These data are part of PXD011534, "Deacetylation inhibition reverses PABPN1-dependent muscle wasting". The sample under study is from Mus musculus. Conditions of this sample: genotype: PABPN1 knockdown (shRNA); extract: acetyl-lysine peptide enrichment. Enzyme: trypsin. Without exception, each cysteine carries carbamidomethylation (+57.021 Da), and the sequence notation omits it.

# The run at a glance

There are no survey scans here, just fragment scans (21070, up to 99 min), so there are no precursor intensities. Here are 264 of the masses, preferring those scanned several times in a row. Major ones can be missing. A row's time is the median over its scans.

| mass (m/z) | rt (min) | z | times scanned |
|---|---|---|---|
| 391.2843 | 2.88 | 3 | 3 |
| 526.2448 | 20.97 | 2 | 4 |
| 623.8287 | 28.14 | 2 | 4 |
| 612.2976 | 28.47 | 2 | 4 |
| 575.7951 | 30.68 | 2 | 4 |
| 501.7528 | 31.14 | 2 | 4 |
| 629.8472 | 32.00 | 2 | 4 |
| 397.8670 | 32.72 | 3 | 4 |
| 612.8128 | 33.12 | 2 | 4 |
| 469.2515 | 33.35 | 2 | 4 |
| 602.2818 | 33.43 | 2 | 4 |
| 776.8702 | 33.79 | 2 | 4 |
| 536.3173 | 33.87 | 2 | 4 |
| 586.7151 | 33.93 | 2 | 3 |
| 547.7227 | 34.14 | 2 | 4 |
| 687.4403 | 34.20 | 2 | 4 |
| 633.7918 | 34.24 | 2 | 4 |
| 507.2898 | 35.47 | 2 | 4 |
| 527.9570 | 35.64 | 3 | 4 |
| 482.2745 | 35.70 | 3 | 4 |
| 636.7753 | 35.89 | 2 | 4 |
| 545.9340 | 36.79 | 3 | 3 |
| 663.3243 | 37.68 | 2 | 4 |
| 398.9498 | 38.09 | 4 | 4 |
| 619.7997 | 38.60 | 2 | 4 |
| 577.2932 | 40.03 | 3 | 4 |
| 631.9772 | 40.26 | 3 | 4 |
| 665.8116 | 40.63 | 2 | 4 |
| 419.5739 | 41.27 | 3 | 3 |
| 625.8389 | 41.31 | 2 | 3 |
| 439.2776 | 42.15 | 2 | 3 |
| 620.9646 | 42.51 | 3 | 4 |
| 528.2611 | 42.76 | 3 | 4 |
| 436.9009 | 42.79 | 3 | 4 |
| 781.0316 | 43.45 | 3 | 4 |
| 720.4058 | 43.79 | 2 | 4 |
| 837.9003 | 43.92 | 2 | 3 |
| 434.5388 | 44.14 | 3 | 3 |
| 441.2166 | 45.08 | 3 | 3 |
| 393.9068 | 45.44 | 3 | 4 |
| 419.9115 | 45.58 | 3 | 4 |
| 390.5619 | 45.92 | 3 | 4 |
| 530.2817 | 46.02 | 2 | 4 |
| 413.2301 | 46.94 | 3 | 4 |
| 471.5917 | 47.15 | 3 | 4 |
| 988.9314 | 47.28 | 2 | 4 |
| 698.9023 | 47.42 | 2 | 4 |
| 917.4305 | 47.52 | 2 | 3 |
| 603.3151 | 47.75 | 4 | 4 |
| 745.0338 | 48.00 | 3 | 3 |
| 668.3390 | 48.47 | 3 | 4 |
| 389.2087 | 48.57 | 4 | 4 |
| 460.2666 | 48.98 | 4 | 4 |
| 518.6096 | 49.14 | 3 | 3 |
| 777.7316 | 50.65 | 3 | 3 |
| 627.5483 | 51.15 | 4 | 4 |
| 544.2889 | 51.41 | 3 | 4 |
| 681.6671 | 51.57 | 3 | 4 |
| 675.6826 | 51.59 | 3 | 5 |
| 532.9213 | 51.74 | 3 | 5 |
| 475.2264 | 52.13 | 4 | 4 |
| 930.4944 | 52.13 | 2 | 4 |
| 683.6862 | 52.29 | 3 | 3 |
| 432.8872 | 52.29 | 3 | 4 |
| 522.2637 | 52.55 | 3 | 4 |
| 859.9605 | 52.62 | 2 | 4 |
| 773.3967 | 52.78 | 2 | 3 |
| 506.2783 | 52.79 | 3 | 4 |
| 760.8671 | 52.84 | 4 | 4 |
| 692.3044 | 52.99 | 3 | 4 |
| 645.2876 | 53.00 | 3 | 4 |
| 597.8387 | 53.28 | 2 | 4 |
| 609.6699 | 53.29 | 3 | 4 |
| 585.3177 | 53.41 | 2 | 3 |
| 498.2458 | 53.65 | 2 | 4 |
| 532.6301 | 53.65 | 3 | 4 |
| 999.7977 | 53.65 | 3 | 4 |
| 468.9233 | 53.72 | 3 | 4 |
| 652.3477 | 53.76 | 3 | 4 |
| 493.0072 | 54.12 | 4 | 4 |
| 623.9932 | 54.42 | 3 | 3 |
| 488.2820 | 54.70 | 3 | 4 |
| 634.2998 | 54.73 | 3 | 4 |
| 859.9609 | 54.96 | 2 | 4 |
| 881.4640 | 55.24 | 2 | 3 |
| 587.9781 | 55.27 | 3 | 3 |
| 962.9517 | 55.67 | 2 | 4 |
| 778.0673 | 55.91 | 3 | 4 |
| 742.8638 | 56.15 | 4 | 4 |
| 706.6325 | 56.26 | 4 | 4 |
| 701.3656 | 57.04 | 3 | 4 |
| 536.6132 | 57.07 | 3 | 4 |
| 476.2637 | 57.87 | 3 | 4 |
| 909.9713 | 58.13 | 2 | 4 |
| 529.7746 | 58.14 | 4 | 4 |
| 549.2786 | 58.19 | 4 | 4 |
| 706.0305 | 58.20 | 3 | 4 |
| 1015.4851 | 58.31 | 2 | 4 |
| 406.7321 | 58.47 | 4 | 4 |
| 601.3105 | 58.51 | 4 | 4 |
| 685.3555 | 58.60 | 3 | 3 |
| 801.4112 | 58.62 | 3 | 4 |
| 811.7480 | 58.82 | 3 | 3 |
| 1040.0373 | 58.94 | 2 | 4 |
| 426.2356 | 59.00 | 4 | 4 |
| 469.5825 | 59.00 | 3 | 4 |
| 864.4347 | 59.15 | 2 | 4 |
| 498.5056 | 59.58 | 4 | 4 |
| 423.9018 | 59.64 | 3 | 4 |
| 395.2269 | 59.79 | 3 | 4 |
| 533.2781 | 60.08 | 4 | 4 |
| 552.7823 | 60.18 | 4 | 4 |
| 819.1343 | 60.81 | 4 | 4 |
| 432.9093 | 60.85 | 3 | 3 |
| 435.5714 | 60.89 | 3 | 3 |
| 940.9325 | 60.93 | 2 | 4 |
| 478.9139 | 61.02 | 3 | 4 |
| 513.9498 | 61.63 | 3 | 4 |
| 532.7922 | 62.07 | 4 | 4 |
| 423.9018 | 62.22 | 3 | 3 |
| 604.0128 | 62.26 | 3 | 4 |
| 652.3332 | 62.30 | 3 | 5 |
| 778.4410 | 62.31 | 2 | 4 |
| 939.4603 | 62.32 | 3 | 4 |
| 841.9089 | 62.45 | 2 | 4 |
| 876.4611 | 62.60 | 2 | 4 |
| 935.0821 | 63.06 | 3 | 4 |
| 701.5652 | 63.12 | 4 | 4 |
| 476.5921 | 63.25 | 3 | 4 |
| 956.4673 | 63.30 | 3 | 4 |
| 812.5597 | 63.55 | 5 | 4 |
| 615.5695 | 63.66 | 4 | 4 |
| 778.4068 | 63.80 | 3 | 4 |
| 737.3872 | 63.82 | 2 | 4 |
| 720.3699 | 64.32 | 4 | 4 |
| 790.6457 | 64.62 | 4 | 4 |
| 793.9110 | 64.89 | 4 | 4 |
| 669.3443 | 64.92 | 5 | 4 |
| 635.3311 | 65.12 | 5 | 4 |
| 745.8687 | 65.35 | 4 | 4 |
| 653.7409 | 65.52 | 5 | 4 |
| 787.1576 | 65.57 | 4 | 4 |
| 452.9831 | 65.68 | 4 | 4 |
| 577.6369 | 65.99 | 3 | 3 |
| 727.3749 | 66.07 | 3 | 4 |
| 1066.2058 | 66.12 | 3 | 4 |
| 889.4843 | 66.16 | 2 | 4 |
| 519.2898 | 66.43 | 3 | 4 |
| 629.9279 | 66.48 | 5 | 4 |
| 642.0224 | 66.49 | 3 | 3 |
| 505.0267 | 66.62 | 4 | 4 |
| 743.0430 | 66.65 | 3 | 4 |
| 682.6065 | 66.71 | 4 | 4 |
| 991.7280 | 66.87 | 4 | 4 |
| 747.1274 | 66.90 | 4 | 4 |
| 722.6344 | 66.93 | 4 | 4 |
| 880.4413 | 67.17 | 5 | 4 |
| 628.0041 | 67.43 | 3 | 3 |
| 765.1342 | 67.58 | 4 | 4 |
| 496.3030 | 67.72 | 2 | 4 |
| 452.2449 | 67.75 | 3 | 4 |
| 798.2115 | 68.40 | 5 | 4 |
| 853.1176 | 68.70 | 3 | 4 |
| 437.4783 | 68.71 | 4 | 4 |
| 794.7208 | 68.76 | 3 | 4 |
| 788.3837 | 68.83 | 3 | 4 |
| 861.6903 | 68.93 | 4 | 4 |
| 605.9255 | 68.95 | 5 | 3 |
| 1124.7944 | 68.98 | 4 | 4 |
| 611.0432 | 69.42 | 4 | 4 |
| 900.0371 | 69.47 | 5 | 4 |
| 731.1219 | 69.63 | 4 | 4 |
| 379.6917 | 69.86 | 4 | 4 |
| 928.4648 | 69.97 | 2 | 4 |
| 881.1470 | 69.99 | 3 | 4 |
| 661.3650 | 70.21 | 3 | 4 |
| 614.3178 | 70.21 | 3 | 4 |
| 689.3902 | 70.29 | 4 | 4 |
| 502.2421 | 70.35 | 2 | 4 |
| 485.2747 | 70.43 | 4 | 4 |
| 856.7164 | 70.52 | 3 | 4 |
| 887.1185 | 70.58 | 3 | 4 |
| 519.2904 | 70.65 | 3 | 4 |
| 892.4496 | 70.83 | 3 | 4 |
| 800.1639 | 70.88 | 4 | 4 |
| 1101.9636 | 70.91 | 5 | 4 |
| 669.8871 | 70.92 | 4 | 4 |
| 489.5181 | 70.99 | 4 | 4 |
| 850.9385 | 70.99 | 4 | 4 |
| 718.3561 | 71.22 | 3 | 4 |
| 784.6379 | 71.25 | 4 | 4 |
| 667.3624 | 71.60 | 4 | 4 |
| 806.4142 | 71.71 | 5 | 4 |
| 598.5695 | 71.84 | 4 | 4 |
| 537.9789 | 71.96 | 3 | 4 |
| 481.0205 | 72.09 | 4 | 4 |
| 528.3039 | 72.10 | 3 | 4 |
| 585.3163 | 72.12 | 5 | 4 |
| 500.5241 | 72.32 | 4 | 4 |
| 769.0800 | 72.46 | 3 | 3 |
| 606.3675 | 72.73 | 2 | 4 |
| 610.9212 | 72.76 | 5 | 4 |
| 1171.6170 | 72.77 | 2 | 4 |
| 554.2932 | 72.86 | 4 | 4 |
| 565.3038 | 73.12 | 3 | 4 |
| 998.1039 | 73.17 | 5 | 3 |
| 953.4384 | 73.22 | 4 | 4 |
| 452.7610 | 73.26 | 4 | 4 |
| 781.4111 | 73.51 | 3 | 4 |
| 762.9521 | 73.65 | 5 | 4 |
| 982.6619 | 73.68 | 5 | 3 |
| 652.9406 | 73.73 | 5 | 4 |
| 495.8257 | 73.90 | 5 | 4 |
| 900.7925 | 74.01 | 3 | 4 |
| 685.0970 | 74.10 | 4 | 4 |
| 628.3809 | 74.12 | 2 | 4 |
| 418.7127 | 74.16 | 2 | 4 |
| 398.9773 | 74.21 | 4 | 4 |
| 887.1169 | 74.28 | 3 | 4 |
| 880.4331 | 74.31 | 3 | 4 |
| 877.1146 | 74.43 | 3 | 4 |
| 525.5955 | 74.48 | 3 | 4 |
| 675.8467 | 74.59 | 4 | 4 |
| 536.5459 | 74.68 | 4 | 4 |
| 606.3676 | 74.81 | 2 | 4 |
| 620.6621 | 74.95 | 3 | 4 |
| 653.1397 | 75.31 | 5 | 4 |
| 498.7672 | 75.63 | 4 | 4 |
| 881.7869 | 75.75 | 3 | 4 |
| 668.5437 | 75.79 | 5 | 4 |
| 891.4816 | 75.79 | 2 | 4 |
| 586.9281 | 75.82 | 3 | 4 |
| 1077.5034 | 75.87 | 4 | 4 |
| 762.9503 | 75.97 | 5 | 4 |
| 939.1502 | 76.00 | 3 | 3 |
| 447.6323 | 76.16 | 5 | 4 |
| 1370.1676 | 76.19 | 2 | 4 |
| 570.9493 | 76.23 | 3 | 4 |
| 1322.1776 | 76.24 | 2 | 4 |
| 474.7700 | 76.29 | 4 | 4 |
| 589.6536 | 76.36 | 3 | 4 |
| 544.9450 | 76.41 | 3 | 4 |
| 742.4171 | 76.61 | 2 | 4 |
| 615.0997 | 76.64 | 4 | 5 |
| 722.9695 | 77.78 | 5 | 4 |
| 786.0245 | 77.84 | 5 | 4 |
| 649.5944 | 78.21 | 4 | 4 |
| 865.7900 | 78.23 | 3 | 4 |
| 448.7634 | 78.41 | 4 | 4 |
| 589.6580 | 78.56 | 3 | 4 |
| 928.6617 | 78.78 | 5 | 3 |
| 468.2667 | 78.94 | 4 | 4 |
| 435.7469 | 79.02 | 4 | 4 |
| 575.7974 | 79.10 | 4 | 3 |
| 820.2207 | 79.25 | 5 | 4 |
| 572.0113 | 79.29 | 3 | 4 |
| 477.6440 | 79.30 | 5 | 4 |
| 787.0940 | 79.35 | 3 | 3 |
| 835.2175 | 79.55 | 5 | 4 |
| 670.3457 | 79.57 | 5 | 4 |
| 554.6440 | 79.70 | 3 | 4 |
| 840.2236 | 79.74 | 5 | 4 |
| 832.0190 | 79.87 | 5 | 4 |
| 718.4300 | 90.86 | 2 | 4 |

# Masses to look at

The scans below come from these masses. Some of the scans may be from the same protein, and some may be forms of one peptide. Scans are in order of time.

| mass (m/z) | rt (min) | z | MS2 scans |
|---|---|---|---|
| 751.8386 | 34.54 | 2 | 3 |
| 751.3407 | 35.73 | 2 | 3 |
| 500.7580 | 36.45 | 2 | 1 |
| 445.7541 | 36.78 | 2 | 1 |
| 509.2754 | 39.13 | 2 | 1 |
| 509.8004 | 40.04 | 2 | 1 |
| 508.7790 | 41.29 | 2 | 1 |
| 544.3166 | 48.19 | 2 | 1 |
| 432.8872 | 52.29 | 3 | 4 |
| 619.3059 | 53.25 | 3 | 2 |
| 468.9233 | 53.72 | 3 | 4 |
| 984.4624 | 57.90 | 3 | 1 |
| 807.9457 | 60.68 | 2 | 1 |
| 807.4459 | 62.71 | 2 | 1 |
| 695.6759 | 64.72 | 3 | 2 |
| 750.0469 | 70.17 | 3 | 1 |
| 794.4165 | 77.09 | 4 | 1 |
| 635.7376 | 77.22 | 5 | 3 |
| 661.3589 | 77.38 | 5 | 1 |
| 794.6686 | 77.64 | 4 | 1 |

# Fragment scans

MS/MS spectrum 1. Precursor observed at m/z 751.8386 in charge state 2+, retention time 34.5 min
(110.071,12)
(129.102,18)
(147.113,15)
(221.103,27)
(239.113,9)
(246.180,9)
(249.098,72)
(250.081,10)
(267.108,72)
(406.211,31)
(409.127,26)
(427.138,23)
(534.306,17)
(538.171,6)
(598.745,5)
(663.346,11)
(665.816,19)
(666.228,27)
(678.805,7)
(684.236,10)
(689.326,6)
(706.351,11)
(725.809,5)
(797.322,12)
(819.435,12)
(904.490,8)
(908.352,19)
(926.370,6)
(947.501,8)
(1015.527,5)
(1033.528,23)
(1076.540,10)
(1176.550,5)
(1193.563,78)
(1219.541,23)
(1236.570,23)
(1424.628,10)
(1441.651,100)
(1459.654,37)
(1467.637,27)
Hits: {"EHCEQLEK[Carbamyl]CVK": "good"}
Explained peaks:
- 110.071: immonium H
- 129.102: y1-H2O
- 147.113: y1
- 239.113: a2
- 246.180: y2
- 249.098: b2-H2O
- 267.108: b2
- 406.211: y3
- 409.127: b3-H2O
- 427.138: b3
- 538.171: b4-H2O
- 666.228: b5-H2O
- 678.805: y10-NH3(2+)
- 684.236: b5
- 689.326: y5-NH3
- 706.351: y5
- 797.322: b6
- 819.435: y6
- 908.352: b7-H2O
- 926.370: b7
- 947.501: y7
- 1076.540: y8
- 1219.541: y9-NH3
- 1236.570: y9

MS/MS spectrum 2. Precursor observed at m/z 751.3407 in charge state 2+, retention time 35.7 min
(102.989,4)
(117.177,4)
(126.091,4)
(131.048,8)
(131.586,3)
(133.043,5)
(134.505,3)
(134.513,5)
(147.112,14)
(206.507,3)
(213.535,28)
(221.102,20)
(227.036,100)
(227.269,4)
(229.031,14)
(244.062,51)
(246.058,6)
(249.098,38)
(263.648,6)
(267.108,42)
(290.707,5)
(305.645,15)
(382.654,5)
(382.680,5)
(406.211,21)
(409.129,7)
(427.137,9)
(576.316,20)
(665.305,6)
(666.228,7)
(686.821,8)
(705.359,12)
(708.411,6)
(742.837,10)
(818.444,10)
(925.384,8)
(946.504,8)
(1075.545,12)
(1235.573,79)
Against scan 1, this peptide measures about 1.00 Da lighter. The peaks in common include scan 1's b2, b3, y1 and y3. Shifted by that mass: scan 1's y5 to 705.359, y6 to 818.444, y7 to 946.504, y8 to 1075.545, y9 to 1235.573.
Hits: {"EHCEQLEK[Acetyl]CVK": "firm"}
Explained peaks:
- 126.091: immonium K(ac)-NH3
- 133.043: immonium C(cam)
- 147.112: y1
- 249.098: b2-H2O
- 267.108: b2
- 406.211: y3
- 409.129: b3-H2O
- 427.137: b3
- 576.316: y4
- 666.228: b5-H2O
- 686.821: y10(2+)
- 705.359: y5
- 818.444: y6
- 946.504: y7
- 1075.545: y8
- 1235.573: y9

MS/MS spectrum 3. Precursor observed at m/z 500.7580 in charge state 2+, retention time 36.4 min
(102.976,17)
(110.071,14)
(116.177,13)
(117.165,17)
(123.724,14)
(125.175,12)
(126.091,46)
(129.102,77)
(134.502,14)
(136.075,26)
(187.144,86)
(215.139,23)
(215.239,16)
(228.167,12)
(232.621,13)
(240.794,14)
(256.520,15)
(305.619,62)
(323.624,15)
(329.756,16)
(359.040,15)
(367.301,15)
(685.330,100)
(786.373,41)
Hits: {"TLTPSYYR": "tentative"}
Explained peaks:
- 136.075: immonium Y
- 187.144: a2
- 215.139: b2
- 685.330: y5
- 786.373: y6

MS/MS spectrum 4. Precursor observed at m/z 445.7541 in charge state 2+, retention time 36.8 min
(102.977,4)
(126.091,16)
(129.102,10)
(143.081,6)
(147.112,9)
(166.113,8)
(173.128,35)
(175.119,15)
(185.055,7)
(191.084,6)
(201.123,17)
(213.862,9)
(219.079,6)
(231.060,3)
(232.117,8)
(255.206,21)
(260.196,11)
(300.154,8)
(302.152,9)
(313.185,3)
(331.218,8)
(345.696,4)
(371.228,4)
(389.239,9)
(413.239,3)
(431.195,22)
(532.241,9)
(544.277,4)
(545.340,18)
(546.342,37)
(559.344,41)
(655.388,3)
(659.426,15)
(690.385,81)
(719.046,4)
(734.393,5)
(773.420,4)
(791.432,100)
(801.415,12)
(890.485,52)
Hits: {"VTMK[Acetyl]ELK": "firm"}
Explained peaks:
- 126.091: immonium K(ac)-NH3
- 129.102: y1-H2O
- 147.112: y1
- 173.128: a2
- 201.123: b2
- 260.196: y2
- 300.154: int K[Acetyl]E
- 302.152: int MK[Acetyl]
- 345.696: y5(2+)
- 371.228: y3-H2O
- 389.239: y3
- 413.239: int K[Acetyl]EL
- 431.195: int MK[Acetyl]E
- 532.241: int TMK[Acetyl]E
- 544.277: int MK[Acetyl]EL
- 559.344: y4
- 690.385: y5
- 773.420: y6-H2O
- 791.432: y6

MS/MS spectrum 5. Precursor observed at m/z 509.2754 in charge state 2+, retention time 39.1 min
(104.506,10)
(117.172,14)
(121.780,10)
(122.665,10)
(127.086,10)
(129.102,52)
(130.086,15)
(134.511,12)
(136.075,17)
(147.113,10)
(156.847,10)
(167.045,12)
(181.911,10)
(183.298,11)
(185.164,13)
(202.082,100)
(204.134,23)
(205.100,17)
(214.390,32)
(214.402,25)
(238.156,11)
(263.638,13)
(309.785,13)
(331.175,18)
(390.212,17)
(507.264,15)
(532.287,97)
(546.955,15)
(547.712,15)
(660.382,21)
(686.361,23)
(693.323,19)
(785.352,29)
Hits: {"SNIK[Acetyl]AAWGK selected as M+1": "good"}
Explained peaks:
- 129.102: y1-H2O
- 130.086: y1-NH3
- 147.113: y1
- 202.082: b2
- 204.134: y2
- 390.212: y3
- 532.287: y5

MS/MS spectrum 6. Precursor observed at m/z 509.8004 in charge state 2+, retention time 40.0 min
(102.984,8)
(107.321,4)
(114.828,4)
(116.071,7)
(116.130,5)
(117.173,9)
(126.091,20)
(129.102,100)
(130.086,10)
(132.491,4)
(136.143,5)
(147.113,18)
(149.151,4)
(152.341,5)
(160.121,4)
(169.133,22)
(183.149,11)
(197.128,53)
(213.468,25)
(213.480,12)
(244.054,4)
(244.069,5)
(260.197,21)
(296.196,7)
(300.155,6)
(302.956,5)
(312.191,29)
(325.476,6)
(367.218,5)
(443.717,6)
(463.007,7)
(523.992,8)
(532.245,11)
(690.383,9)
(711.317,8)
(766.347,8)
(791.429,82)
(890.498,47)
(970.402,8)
Relative to scan 4, the neutral mass is about 128.09 Da heavier. The peaks in common include that scan's y1, y2, y5 and y6.
Hits: {"KVTMK[Acetyl]ELK": "firm"}
Explained peaks:
- 126.091: immonium K(ac)-NH3
- 129.102: y1-H2O
- 130.086: y1-NH3
- 147.113: y1
- 260.197: y2
- 312.191: b3-NH3
- 532.245: int TMK[Acetyl]E
- 690.383: y5
- 791.429: y6
- 890.498: y7

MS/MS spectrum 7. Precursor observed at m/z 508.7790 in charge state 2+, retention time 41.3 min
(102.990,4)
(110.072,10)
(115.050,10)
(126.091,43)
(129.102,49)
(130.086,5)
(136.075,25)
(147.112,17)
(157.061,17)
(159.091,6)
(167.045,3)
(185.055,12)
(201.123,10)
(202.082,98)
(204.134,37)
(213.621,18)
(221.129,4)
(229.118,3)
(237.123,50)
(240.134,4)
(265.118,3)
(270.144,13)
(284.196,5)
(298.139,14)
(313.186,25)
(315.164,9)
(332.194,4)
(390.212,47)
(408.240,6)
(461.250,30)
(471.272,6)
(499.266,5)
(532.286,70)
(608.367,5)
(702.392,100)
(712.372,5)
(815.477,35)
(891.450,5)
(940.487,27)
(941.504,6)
Hits: {"SNIK[Acetyl]AAWGK": "firm"}
Explained peaks:
- 126.091: immonium K(ac)-NH3
- 129.102: y1-H2O
- 130.086: y1-NH3
- 147.112: y1
- 159.091: immonium W
- 185.055: b2-NH3
- 202.082: b2
- 204.134: y2
- 270.144: b5-NH3(2+)
- 284.196: int IK[Acetyl]
- 298.139: b3-NH3
- 313.186: int K[Acetyl]AA
- 315.164: b3
- 390.212: y3
- 408.240: y7(2+)
- 461.250: y4
- 499.266: int K[Acetyl]AAW
- 532.286: y5
- 702.392: y6
- 815.477: y7

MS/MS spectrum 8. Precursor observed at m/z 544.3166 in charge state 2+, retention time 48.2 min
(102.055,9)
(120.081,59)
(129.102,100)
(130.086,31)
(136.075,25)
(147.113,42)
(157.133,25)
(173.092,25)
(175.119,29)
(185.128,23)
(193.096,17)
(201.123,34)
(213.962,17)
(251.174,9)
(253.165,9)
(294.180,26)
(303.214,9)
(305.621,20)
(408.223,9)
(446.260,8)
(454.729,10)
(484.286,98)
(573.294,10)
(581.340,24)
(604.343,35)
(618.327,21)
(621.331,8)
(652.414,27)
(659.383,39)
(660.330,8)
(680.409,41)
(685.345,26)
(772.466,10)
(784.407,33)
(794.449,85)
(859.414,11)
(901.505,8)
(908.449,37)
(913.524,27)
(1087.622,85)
Hits: {"LRVDPVNFK": "good"}
Explained peaks:
- 120.081: immonium F
- 129.102: y1-H2O
- 130.086: y1-NH3
- 147.113: y1
- 253.165: b2-NH3
- 294.180: y2
- 408.223: y3
- 484.286: b4
- 581.340: b5
- 604.343: y5
- 652.414: a6
- 680.409: b6
- 794.449: b7
- 1087.622: prec

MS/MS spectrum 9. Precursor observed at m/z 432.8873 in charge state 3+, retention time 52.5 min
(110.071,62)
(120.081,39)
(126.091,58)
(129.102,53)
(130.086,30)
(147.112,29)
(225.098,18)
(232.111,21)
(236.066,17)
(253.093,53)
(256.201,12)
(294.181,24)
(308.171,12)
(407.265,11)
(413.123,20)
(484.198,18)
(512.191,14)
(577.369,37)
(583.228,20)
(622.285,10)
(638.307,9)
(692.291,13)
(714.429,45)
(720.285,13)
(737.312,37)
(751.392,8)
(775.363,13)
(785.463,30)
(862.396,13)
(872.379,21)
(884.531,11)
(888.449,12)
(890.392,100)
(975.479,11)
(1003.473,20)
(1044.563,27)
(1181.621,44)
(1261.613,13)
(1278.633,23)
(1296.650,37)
Hits: {"DHCVAHK[Acetyl]LFK": "firm"}
Explained peaks:
- 110.071: immonium H
- 120.081: immonium F
- 126.091: immonium K(ac)-NH3
- 129.102: y1-H2O
- 130.086: y1-NH3
- 147.112: y1
- 225.098: a2
- 253.093: b2
- 294.181: y2
- 308.171: int HK[Acetyl]
- 407.265: y3
- 413.123: b3
- 484.198: a4
- 512.191: b4
- 577.369: y4
- 583.228: b5
- 692.291: a6
- 714.429: y5
- 720.285: b6
- 785.463: y6
- 862.396: a7
- 872.379: b7-H2O
- 884.531: y7
- 890.392: b7
- 975.479: a8
- 1003.473: b8
- 1044.563: y8
- 1181.621: y9
- 1296.650: prec

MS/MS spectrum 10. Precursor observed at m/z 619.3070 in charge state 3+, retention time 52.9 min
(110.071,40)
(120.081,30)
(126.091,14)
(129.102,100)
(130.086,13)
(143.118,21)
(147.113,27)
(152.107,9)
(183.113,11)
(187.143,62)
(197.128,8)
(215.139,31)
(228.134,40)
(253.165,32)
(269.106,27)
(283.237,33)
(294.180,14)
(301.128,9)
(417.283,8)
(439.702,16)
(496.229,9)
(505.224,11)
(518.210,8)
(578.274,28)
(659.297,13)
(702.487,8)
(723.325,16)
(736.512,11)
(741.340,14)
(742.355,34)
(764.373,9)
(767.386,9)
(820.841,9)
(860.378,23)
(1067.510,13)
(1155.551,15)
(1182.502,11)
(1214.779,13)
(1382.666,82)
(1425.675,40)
Hits: not identified

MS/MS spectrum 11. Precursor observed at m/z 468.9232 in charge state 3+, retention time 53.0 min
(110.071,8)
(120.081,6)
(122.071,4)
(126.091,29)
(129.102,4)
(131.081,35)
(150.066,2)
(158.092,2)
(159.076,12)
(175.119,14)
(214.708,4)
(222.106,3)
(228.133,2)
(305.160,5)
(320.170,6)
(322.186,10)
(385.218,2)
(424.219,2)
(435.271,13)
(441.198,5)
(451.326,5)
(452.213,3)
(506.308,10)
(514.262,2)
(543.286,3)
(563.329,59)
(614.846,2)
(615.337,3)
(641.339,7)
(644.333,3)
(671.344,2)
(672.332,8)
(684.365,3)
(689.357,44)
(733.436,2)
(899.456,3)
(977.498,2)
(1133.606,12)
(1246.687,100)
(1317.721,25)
Hits: {"SALRDEK[Acetyl]GALFR": "firm"}
Explained peaks:
- 120.081: immonium F
- 126.091: immonium K(ac)-NH3
- 131.081: a2
- 158.092: y1-NH3
- 159.076: b2
- 175.119: y1
- 228.133: int K[Acetyl]G
- 305.160: y2-NH3
- 322.186: y2
- 385.218: int LRD
- 435.271: y3
- 506.308: y4
- 514.262: int LRDE
- 543.286: b5
- 563.329: y5
- 614.846: y10-H2O(2+)
- 615.337: y10-NH3(2+)
- 644.333: a6
- 672.332: b6
- 733.436: y6
- 899.456: b8
- 977.498: y8
- 1133.606: y9
- 1246.687: y10
- 1317.721: y11

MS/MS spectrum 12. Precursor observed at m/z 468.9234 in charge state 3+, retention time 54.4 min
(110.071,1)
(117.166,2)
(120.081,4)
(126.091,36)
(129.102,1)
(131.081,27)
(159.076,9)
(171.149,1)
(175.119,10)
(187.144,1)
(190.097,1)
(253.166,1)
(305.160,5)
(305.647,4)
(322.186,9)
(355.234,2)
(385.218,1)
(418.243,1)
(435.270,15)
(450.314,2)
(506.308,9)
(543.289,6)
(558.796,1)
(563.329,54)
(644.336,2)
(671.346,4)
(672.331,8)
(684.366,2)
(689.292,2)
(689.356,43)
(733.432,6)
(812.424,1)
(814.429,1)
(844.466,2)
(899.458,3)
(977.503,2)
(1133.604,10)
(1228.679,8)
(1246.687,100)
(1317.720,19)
Same precursor as scan 11. Recurring here: that scan's y3, y4, y5, y6, y8, y9, y10 and y11.
Hits: {"SALRDEK[Acetyl]GALFR": "firm"}
Explained peaks:
- 120.081: immonium F
- 126.091: immonium K(ac)-NH3
- 131.081: a2
- 159.076: b2
- 175.119: y1
- 305.160: y2-NH3
- 322.186: y2
- 385.218: int LRD
- 418.243: y3-NH3
- 435.270: y3
- 506.308: y4
- 543.289: b5
- 558.796: y9-NH3(2+)
- 563.329: y5
- 644.336: a6
- 672.331: b6
- 733.432: y6
- 844.466: y7-H2O
- 899.458: b8
- 977.503: y8
- 1133.604: y9
- 1228.679: y10-H2O
- 1246.687: y10
- 1317.720: y11

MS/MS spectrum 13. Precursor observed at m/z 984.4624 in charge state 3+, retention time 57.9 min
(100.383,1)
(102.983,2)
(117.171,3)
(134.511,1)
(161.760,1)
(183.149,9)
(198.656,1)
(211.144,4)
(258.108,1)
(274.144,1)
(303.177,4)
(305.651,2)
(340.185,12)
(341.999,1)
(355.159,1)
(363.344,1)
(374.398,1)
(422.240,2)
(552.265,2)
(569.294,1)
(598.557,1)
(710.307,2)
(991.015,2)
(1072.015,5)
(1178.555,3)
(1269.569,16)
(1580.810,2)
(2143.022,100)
Hits: {"EGAPIEPDPPVSHWK[Acetyl]PEAVYYEDGAR": "tentative"}
Explained peaks:
- 183.149: int PI-CO
- 211.144: int PI
- 258.108: b3
- 303.177: y3
- 340.185: int PIE
- 355.159: b4
- 552.265: int PIEPD
- 710.307: y6
- 1072.015: y18(2+)
- 1269.569: y11
- 2143.022: y18

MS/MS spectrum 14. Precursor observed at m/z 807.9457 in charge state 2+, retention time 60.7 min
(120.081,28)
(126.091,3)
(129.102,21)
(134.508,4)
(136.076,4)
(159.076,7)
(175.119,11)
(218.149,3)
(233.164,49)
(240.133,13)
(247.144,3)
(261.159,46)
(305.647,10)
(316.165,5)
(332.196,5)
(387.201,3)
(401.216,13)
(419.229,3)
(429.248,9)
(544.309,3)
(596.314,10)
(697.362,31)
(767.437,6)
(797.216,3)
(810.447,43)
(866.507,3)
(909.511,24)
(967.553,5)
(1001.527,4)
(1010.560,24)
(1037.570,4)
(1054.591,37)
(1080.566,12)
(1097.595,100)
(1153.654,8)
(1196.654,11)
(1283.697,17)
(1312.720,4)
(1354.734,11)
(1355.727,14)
Hits: {"FLASVSTVLTSK[Carbamyl]YR": "tentative", "FIASVSTVLTSK[Carbamyl]YR": "tentative"}
The I/L forms fit the peaks equally well.
Explained peaks, taking the likeliest candidate:
- 120.081: immonium F
- 136.076: immonium Y
- 159.076: int AS
- 175.119: y1
- 233.164: a2
- 261.159: b2
- 332.196: b3
- 401.216: b4-H2O
- 419.229: b4
- 596.314: y4
- 697.362: y5
- 810.447: y6
- 909.511: y7
- 1010.560: y8
- 1080.566: y9-NH3
- 1097.595: y9
- 1196.654: y10
- 1283.697: y11
- 1354.734: y12
- 1355.727: y12 M+1

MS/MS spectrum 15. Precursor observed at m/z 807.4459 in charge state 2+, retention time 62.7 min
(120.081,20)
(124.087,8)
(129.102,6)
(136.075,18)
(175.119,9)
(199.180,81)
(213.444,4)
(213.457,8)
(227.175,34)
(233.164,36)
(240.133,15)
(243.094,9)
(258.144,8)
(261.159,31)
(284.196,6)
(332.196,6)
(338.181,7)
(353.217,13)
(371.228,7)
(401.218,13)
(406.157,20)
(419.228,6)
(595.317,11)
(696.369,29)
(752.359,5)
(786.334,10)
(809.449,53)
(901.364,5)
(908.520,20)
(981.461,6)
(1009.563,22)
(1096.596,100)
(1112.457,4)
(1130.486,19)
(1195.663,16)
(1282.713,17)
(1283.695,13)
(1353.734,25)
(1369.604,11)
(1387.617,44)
Hits: {"FLASVSTVLTSK[Acetyl]YR": "tentative", "FIASVSTVLTSK[Acetyl]YR": "tentative"}
The I/L forms fit the peaks equally well.
Explained peaks, taking the likeliest candidate:
- 120.081: immonium F
- 136.075: immonium Y
- 175.119: y1
- 233.164: a2
- 240.133: int SK[Acetyl]-H2O
- 258.144: int SK[Acetyl]
- 261.159: b2
- 332.196: b3
- 338.181: y2
- 371.228: int LASV
- 401.218: b4-H2O
- 419.228: b4
- 595.317: y4
- 696.369: y5
- 809.449: y6
- 908.520: y7
- 1009.563: y8
- 1096.596: y9
- 1195.663: y10
- 1353.734: y12

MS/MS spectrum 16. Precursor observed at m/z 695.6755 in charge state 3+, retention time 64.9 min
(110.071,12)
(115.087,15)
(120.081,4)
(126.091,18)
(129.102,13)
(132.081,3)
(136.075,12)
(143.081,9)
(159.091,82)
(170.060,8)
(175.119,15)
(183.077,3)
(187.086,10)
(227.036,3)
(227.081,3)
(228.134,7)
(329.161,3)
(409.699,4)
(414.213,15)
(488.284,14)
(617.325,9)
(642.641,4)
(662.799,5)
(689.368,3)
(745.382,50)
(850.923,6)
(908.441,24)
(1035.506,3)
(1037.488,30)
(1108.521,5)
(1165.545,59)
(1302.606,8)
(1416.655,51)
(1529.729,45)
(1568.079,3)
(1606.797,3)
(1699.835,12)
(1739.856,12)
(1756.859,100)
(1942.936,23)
Hits: {"AAWGK[Acetyl]IGGHGAEYGAEALER": "firm"}
Explained peaks:
- 110.071: immonium H
- 115.087: a2
- 126.091: immonium K(ac)-NH3
- 136.075: immonium Y
- 143.081: b2
- 159.091: immonium W
- 175.119: y1
- 228.134: int GK[Acetyl]
- 329.161: b3
- 414.213: int WGK[Acetyl]
- 488.284: y4
- 617.325: y5
- 745.382: y7
- 908.441: y8
- 1037.488: y9
- 1108.521: y10
- 1165.545: y11
- 1302.606: y12
- 1416.655: y14
- 1529.729: y15
- 1699.835: y16
- 1756.859: y17
- 1942.936: y18

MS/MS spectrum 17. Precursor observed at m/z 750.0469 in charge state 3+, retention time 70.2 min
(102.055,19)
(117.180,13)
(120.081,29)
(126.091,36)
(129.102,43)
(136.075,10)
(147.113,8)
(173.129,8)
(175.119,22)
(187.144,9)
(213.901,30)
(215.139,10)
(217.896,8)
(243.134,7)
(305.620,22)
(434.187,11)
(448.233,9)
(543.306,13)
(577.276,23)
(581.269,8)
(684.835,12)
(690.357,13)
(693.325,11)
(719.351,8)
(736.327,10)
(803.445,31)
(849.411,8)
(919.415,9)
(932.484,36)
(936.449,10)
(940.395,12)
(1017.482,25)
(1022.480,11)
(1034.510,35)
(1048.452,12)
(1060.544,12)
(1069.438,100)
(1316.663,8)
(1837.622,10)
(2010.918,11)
Hits: {"RLCLPDFDK[Acetyl]QELLECIR selected as M+1": "firm"}
Explained peaks:
- 102.055: immonium E
- 120.081: immonium F
- 126.091: immonium K(ac)-NH3
- 175.119: y1
- 448.233: y3
- 543.306: b4
- 577.276: y4
- 690.357: y5
- 803.445: y6
- 932.484: y7
- 1017.482: b8
- 1060.544: y8

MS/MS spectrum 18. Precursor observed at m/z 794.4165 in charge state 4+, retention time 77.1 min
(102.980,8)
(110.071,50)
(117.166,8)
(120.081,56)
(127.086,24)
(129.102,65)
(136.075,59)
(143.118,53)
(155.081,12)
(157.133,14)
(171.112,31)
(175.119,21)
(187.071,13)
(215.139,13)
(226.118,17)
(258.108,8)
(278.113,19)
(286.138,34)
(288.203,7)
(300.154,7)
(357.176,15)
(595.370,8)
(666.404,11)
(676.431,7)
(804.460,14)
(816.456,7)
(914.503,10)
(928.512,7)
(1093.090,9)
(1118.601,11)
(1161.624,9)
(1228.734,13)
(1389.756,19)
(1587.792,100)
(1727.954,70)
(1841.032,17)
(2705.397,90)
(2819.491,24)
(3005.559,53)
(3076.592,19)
Hits: {"VADALANAAGHLDDLPGALSALSDLHAHK[Acetyl]LR": "good"}
Explained peaks:
- 110.071: immonium H
- 127.086: int PG-CO
- 143.118: a2
- 155.081: int PG
- 171.112: b2
- 175.119: y1
- 187.071: int AD
- 226.118: int PGA
- 258.108: int ADA
- 286.138: b3
- 288.203: y2
- 300.154: int DAL
- 357.176: b4
- 595.370: y4
- 666.404: y5
- 1118.601: y9
- 1389.756: y12
- 1727.954: y16
- 1841.032: y17
- 2705.397: y26

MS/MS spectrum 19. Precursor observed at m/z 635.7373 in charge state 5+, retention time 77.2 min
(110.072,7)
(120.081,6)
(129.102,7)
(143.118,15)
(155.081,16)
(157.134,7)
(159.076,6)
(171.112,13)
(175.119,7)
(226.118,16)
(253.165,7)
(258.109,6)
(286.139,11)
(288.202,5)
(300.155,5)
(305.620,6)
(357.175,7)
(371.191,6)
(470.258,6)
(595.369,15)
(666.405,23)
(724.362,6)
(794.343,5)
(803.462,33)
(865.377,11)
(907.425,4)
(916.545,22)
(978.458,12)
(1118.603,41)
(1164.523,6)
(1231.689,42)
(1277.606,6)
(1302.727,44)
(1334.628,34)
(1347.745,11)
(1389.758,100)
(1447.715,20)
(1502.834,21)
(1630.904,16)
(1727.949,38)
Same neutral mass as scan 18, at another charge and at about the same time. Recurring here: scan 18's b4, y1, y2, y4, y5, y9, y12 and y16.
Hits: {"VADALANAAGHLDDLPGALSALSDLHAHK[Acetyl]LR": "firm"}
Explained peaks:
- 110.072: immonium H
- 143.118: a2
- 155.081: int PG
- 159.076: int SA
- 171.112: b2
- 175.119: y1
- 226.118: int PGA
- 258.109: int ADA
- 286.139: b3
- 288.202: y2
- 300.155: int DAL
- 357.175: b4
- 371.191: int ADAL
- 470.258: b5
- 595.369: y4
- 666.405: y5
- 724.362: b15(2+)
- 803.462: y6
- 916.545: y7
- 1118.603: y9
- 1231.689: y10
- 1302.727: y11
- 1334.628: b14
- 1389.758: y12
- 1447.715: b15
- 1502.834: y13
- 1630.904: y15
- 1727.949: y16

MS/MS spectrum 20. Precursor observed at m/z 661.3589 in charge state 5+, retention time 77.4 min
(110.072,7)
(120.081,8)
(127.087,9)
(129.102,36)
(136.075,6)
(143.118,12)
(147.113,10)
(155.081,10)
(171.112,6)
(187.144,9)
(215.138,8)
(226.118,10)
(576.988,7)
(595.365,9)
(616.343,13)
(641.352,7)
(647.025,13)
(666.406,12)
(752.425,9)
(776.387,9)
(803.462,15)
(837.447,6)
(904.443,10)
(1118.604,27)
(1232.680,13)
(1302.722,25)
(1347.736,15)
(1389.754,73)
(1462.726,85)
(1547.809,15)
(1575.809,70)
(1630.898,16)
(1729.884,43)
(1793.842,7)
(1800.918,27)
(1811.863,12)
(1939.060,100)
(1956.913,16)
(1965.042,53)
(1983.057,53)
Against scan 19, the neutral mass is about 128.11 Da heavier. The peaks in common include scan 19's y4, y5, y6, y9, y11, y12 and y15. Shifted by that mass: scan 19's b14 to 1462.726 (b15 here), b15 to 1575.809 (b16 here).
Hits: {"KVADALANAAGHLDDLPGALSALSDLHAHK[Acetyl]LR": "good"}
Explained peaks:
- 110.072: immonium H
- 127.087: int PG-CO
- 143.118: immonium K(ac)
- 155.081: int PG
- 171.112: int VA
- 226.118: int PGA
- 595.365: y4
- 616.343: y10(2+)
- 666.406: y5
- 803.462: y6
- 837.447: b9-NH3
- 1118.604: y9
- 1232.680: b13
- 1302.722: y11
- 1389.754: y12
- 1462.726: b15
- 1547.809: a16
- 1575.809: b16
- 1630.898: y15
- 1729.884: b18
- 1800.918: b19

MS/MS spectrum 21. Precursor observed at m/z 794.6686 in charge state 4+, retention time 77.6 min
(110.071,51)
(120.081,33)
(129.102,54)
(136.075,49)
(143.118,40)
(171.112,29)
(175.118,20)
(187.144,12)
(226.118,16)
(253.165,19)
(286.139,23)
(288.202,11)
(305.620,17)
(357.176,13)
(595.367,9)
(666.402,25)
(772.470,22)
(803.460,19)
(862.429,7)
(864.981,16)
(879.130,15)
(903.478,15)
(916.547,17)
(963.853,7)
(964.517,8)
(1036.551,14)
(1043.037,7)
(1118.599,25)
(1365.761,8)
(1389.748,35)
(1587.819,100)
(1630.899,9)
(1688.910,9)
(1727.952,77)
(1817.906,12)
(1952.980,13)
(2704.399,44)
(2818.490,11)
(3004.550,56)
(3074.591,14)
Hits: {"VADALANAAGHLDDLPGALSALSDLHAHK[Acetyl]LR selected as M+1": "fair", "VADALAN[Deamidated]AAGHLDDLPGALSALSDLHAHK[Acetyl]LR": "speculative"}
The 1 Da shift has two readings: isotope or deamidation.
Explained peaks, taking the likeliest candidate:
- 110.071: immonium H
- 143.118: a2
- 171.112: b2
- 175.118: y1
- 226.118: int PGA
- 286.139: b3
- 288.202: y2
- 357.176: b4
- 595.367: y4
- 666.402: y5
- 803.460: y6
- 916.547: y7
- 963.853: y28(3+)
- 1118.599: y9
- 1389.748: y12
- 1630.899: y15
- 1727.952: y16
- 2818.490: y27
- 3004.550: y29

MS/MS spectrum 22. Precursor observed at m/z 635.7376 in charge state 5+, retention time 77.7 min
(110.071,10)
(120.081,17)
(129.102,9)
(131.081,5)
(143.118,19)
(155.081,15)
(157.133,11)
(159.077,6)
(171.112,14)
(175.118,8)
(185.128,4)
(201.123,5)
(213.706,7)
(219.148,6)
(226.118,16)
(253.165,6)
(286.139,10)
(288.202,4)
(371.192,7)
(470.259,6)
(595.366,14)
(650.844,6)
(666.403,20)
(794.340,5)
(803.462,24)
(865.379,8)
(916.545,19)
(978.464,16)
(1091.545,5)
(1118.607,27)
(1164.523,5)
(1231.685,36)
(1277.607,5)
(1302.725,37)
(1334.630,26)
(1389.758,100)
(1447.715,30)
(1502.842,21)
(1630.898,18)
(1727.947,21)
The same precursor as scan 19 and at about the same time. Shared peaks include that scan's y7, y9, y10, y11, y12, y13, y15 and y16.
Hits: {"VADALANAAGHLDDLPGALSALSDLHAHK[Acetyl]LR": "firm"}
Explained peaks:
- 110.071: immonium H
- 131.081: int SA-CO
- 143.118: a2
- 155.081: int PG
- 157.133: int AL-CO
- 159.077: int SA
- 171.112: b2
- 175.118: y1
- 185.128: int AL
- 201.123: int LS
- 226.118: int PGA
- 286.139: b3
- 288.202: y2
- 371.192: int ADAL
- 470.259: b5
- 595.366: y4
- 666.403: y5
- 803.462: y6
- 916.545: y7
- 1118.607: y9
- 1231.685: y10
- 1302.725: y11
- 1334.630: b14
- 1389.758: y12
- 1447.715: b15
- 1502.842: y13
- 1630.898: y15
- 1727.947: y16

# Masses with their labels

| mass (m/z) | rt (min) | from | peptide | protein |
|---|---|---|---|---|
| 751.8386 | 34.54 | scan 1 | EHCEQLEK[Carbamyl]CVK | Uqcrh |
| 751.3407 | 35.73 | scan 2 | EHCEQLEK[Acetyl]CVK | Uqcrh |
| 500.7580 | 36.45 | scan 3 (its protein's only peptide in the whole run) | TLTPSYYR (only a guess) | Rab18, if the peptide is right (rests on one peptide) |
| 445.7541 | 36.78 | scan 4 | VTMK[Acetyl]ELK | Bcat2 |
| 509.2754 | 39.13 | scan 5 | SNIK[Acetyl]AAWGK selected as M+1 | Hba (or a close relative) |
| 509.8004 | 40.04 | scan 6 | KVTMK[Acetyl]ELK | Bcat2 |
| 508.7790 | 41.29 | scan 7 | SNIK[Acetyl]AAWGK | Hba (or a close relative) |
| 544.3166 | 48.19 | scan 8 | LRVDPVNFK | Hba (or a close relative) |
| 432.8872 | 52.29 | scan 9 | DHCVAHK[Acetyl]LFK | Uqcrh |
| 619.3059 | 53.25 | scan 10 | unlabelled | - |
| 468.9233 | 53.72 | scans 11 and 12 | SALRDEK[Acetyl]GALFR | Acot2 |
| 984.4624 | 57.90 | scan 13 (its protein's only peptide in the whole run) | EGAPIEPDPPVSHWK[Acetyl]PEAVYYEDGAR (uncertain) | Pgam5, if the peptide is right (rests on one peptide) |
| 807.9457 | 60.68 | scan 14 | FLASVSTVLTSK[Carbamyl]YR (I or L uncertain) | Hba (or a close relative) |
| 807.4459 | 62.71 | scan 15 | FLASVSTVLTSK[Acetyl]YR (I or L uncertain) | Hba (or a close relative) |
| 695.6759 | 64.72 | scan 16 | AAWGK[Acetyl]IGGHGAEYGAEALER | Hba (or a close relative) |
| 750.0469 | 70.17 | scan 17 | RLCLPDFDK[Acetyl]QELLECIR selected as M+1 | Bcat2 |
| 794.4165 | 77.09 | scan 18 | VADALANAAGHLDDLPGALSALSDLHAHK[Acetyl]LR | a variant or close relative of Hba |
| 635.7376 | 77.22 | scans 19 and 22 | VADALANAAGHLDDLPGALSALSDLHAHK[Acetyl]LR | a variant or close relative of Hba |
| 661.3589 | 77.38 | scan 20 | KVADALANAAGHLDDLPGALSALSDLHAHK[Acetyl]LR | a variant or close relative of Hba |
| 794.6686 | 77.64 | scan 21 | VADALANAAGHLDDLPGALSALSDLHAHK[Acetyl]LR selected as M+1 (uncertain) | a variant or close relative of Hba |

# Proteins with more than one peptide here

- Scans 1, 2 and 9: 2 peptides of Cytochrome b-c1 complex subunit 6, mitochondrial (Uqcrh, P99028). These scans cover residues 33-43 and 77-86 of its 89 residues.
- Scans 4, 6 and 17: 3 peptides of Branched-chain-amino-acid aminotransferase, mitochondrial (Bcat2, O35855). These scans cover residues 134-150 and 318-325 of its 393 residues.
- Scans 5, 7, 8, 14, 15, 16, 18, 19, 20, 21 and 22: 6 peptides of Hemoglobin subunit alpha (Hba, P01942) or of its close relatives.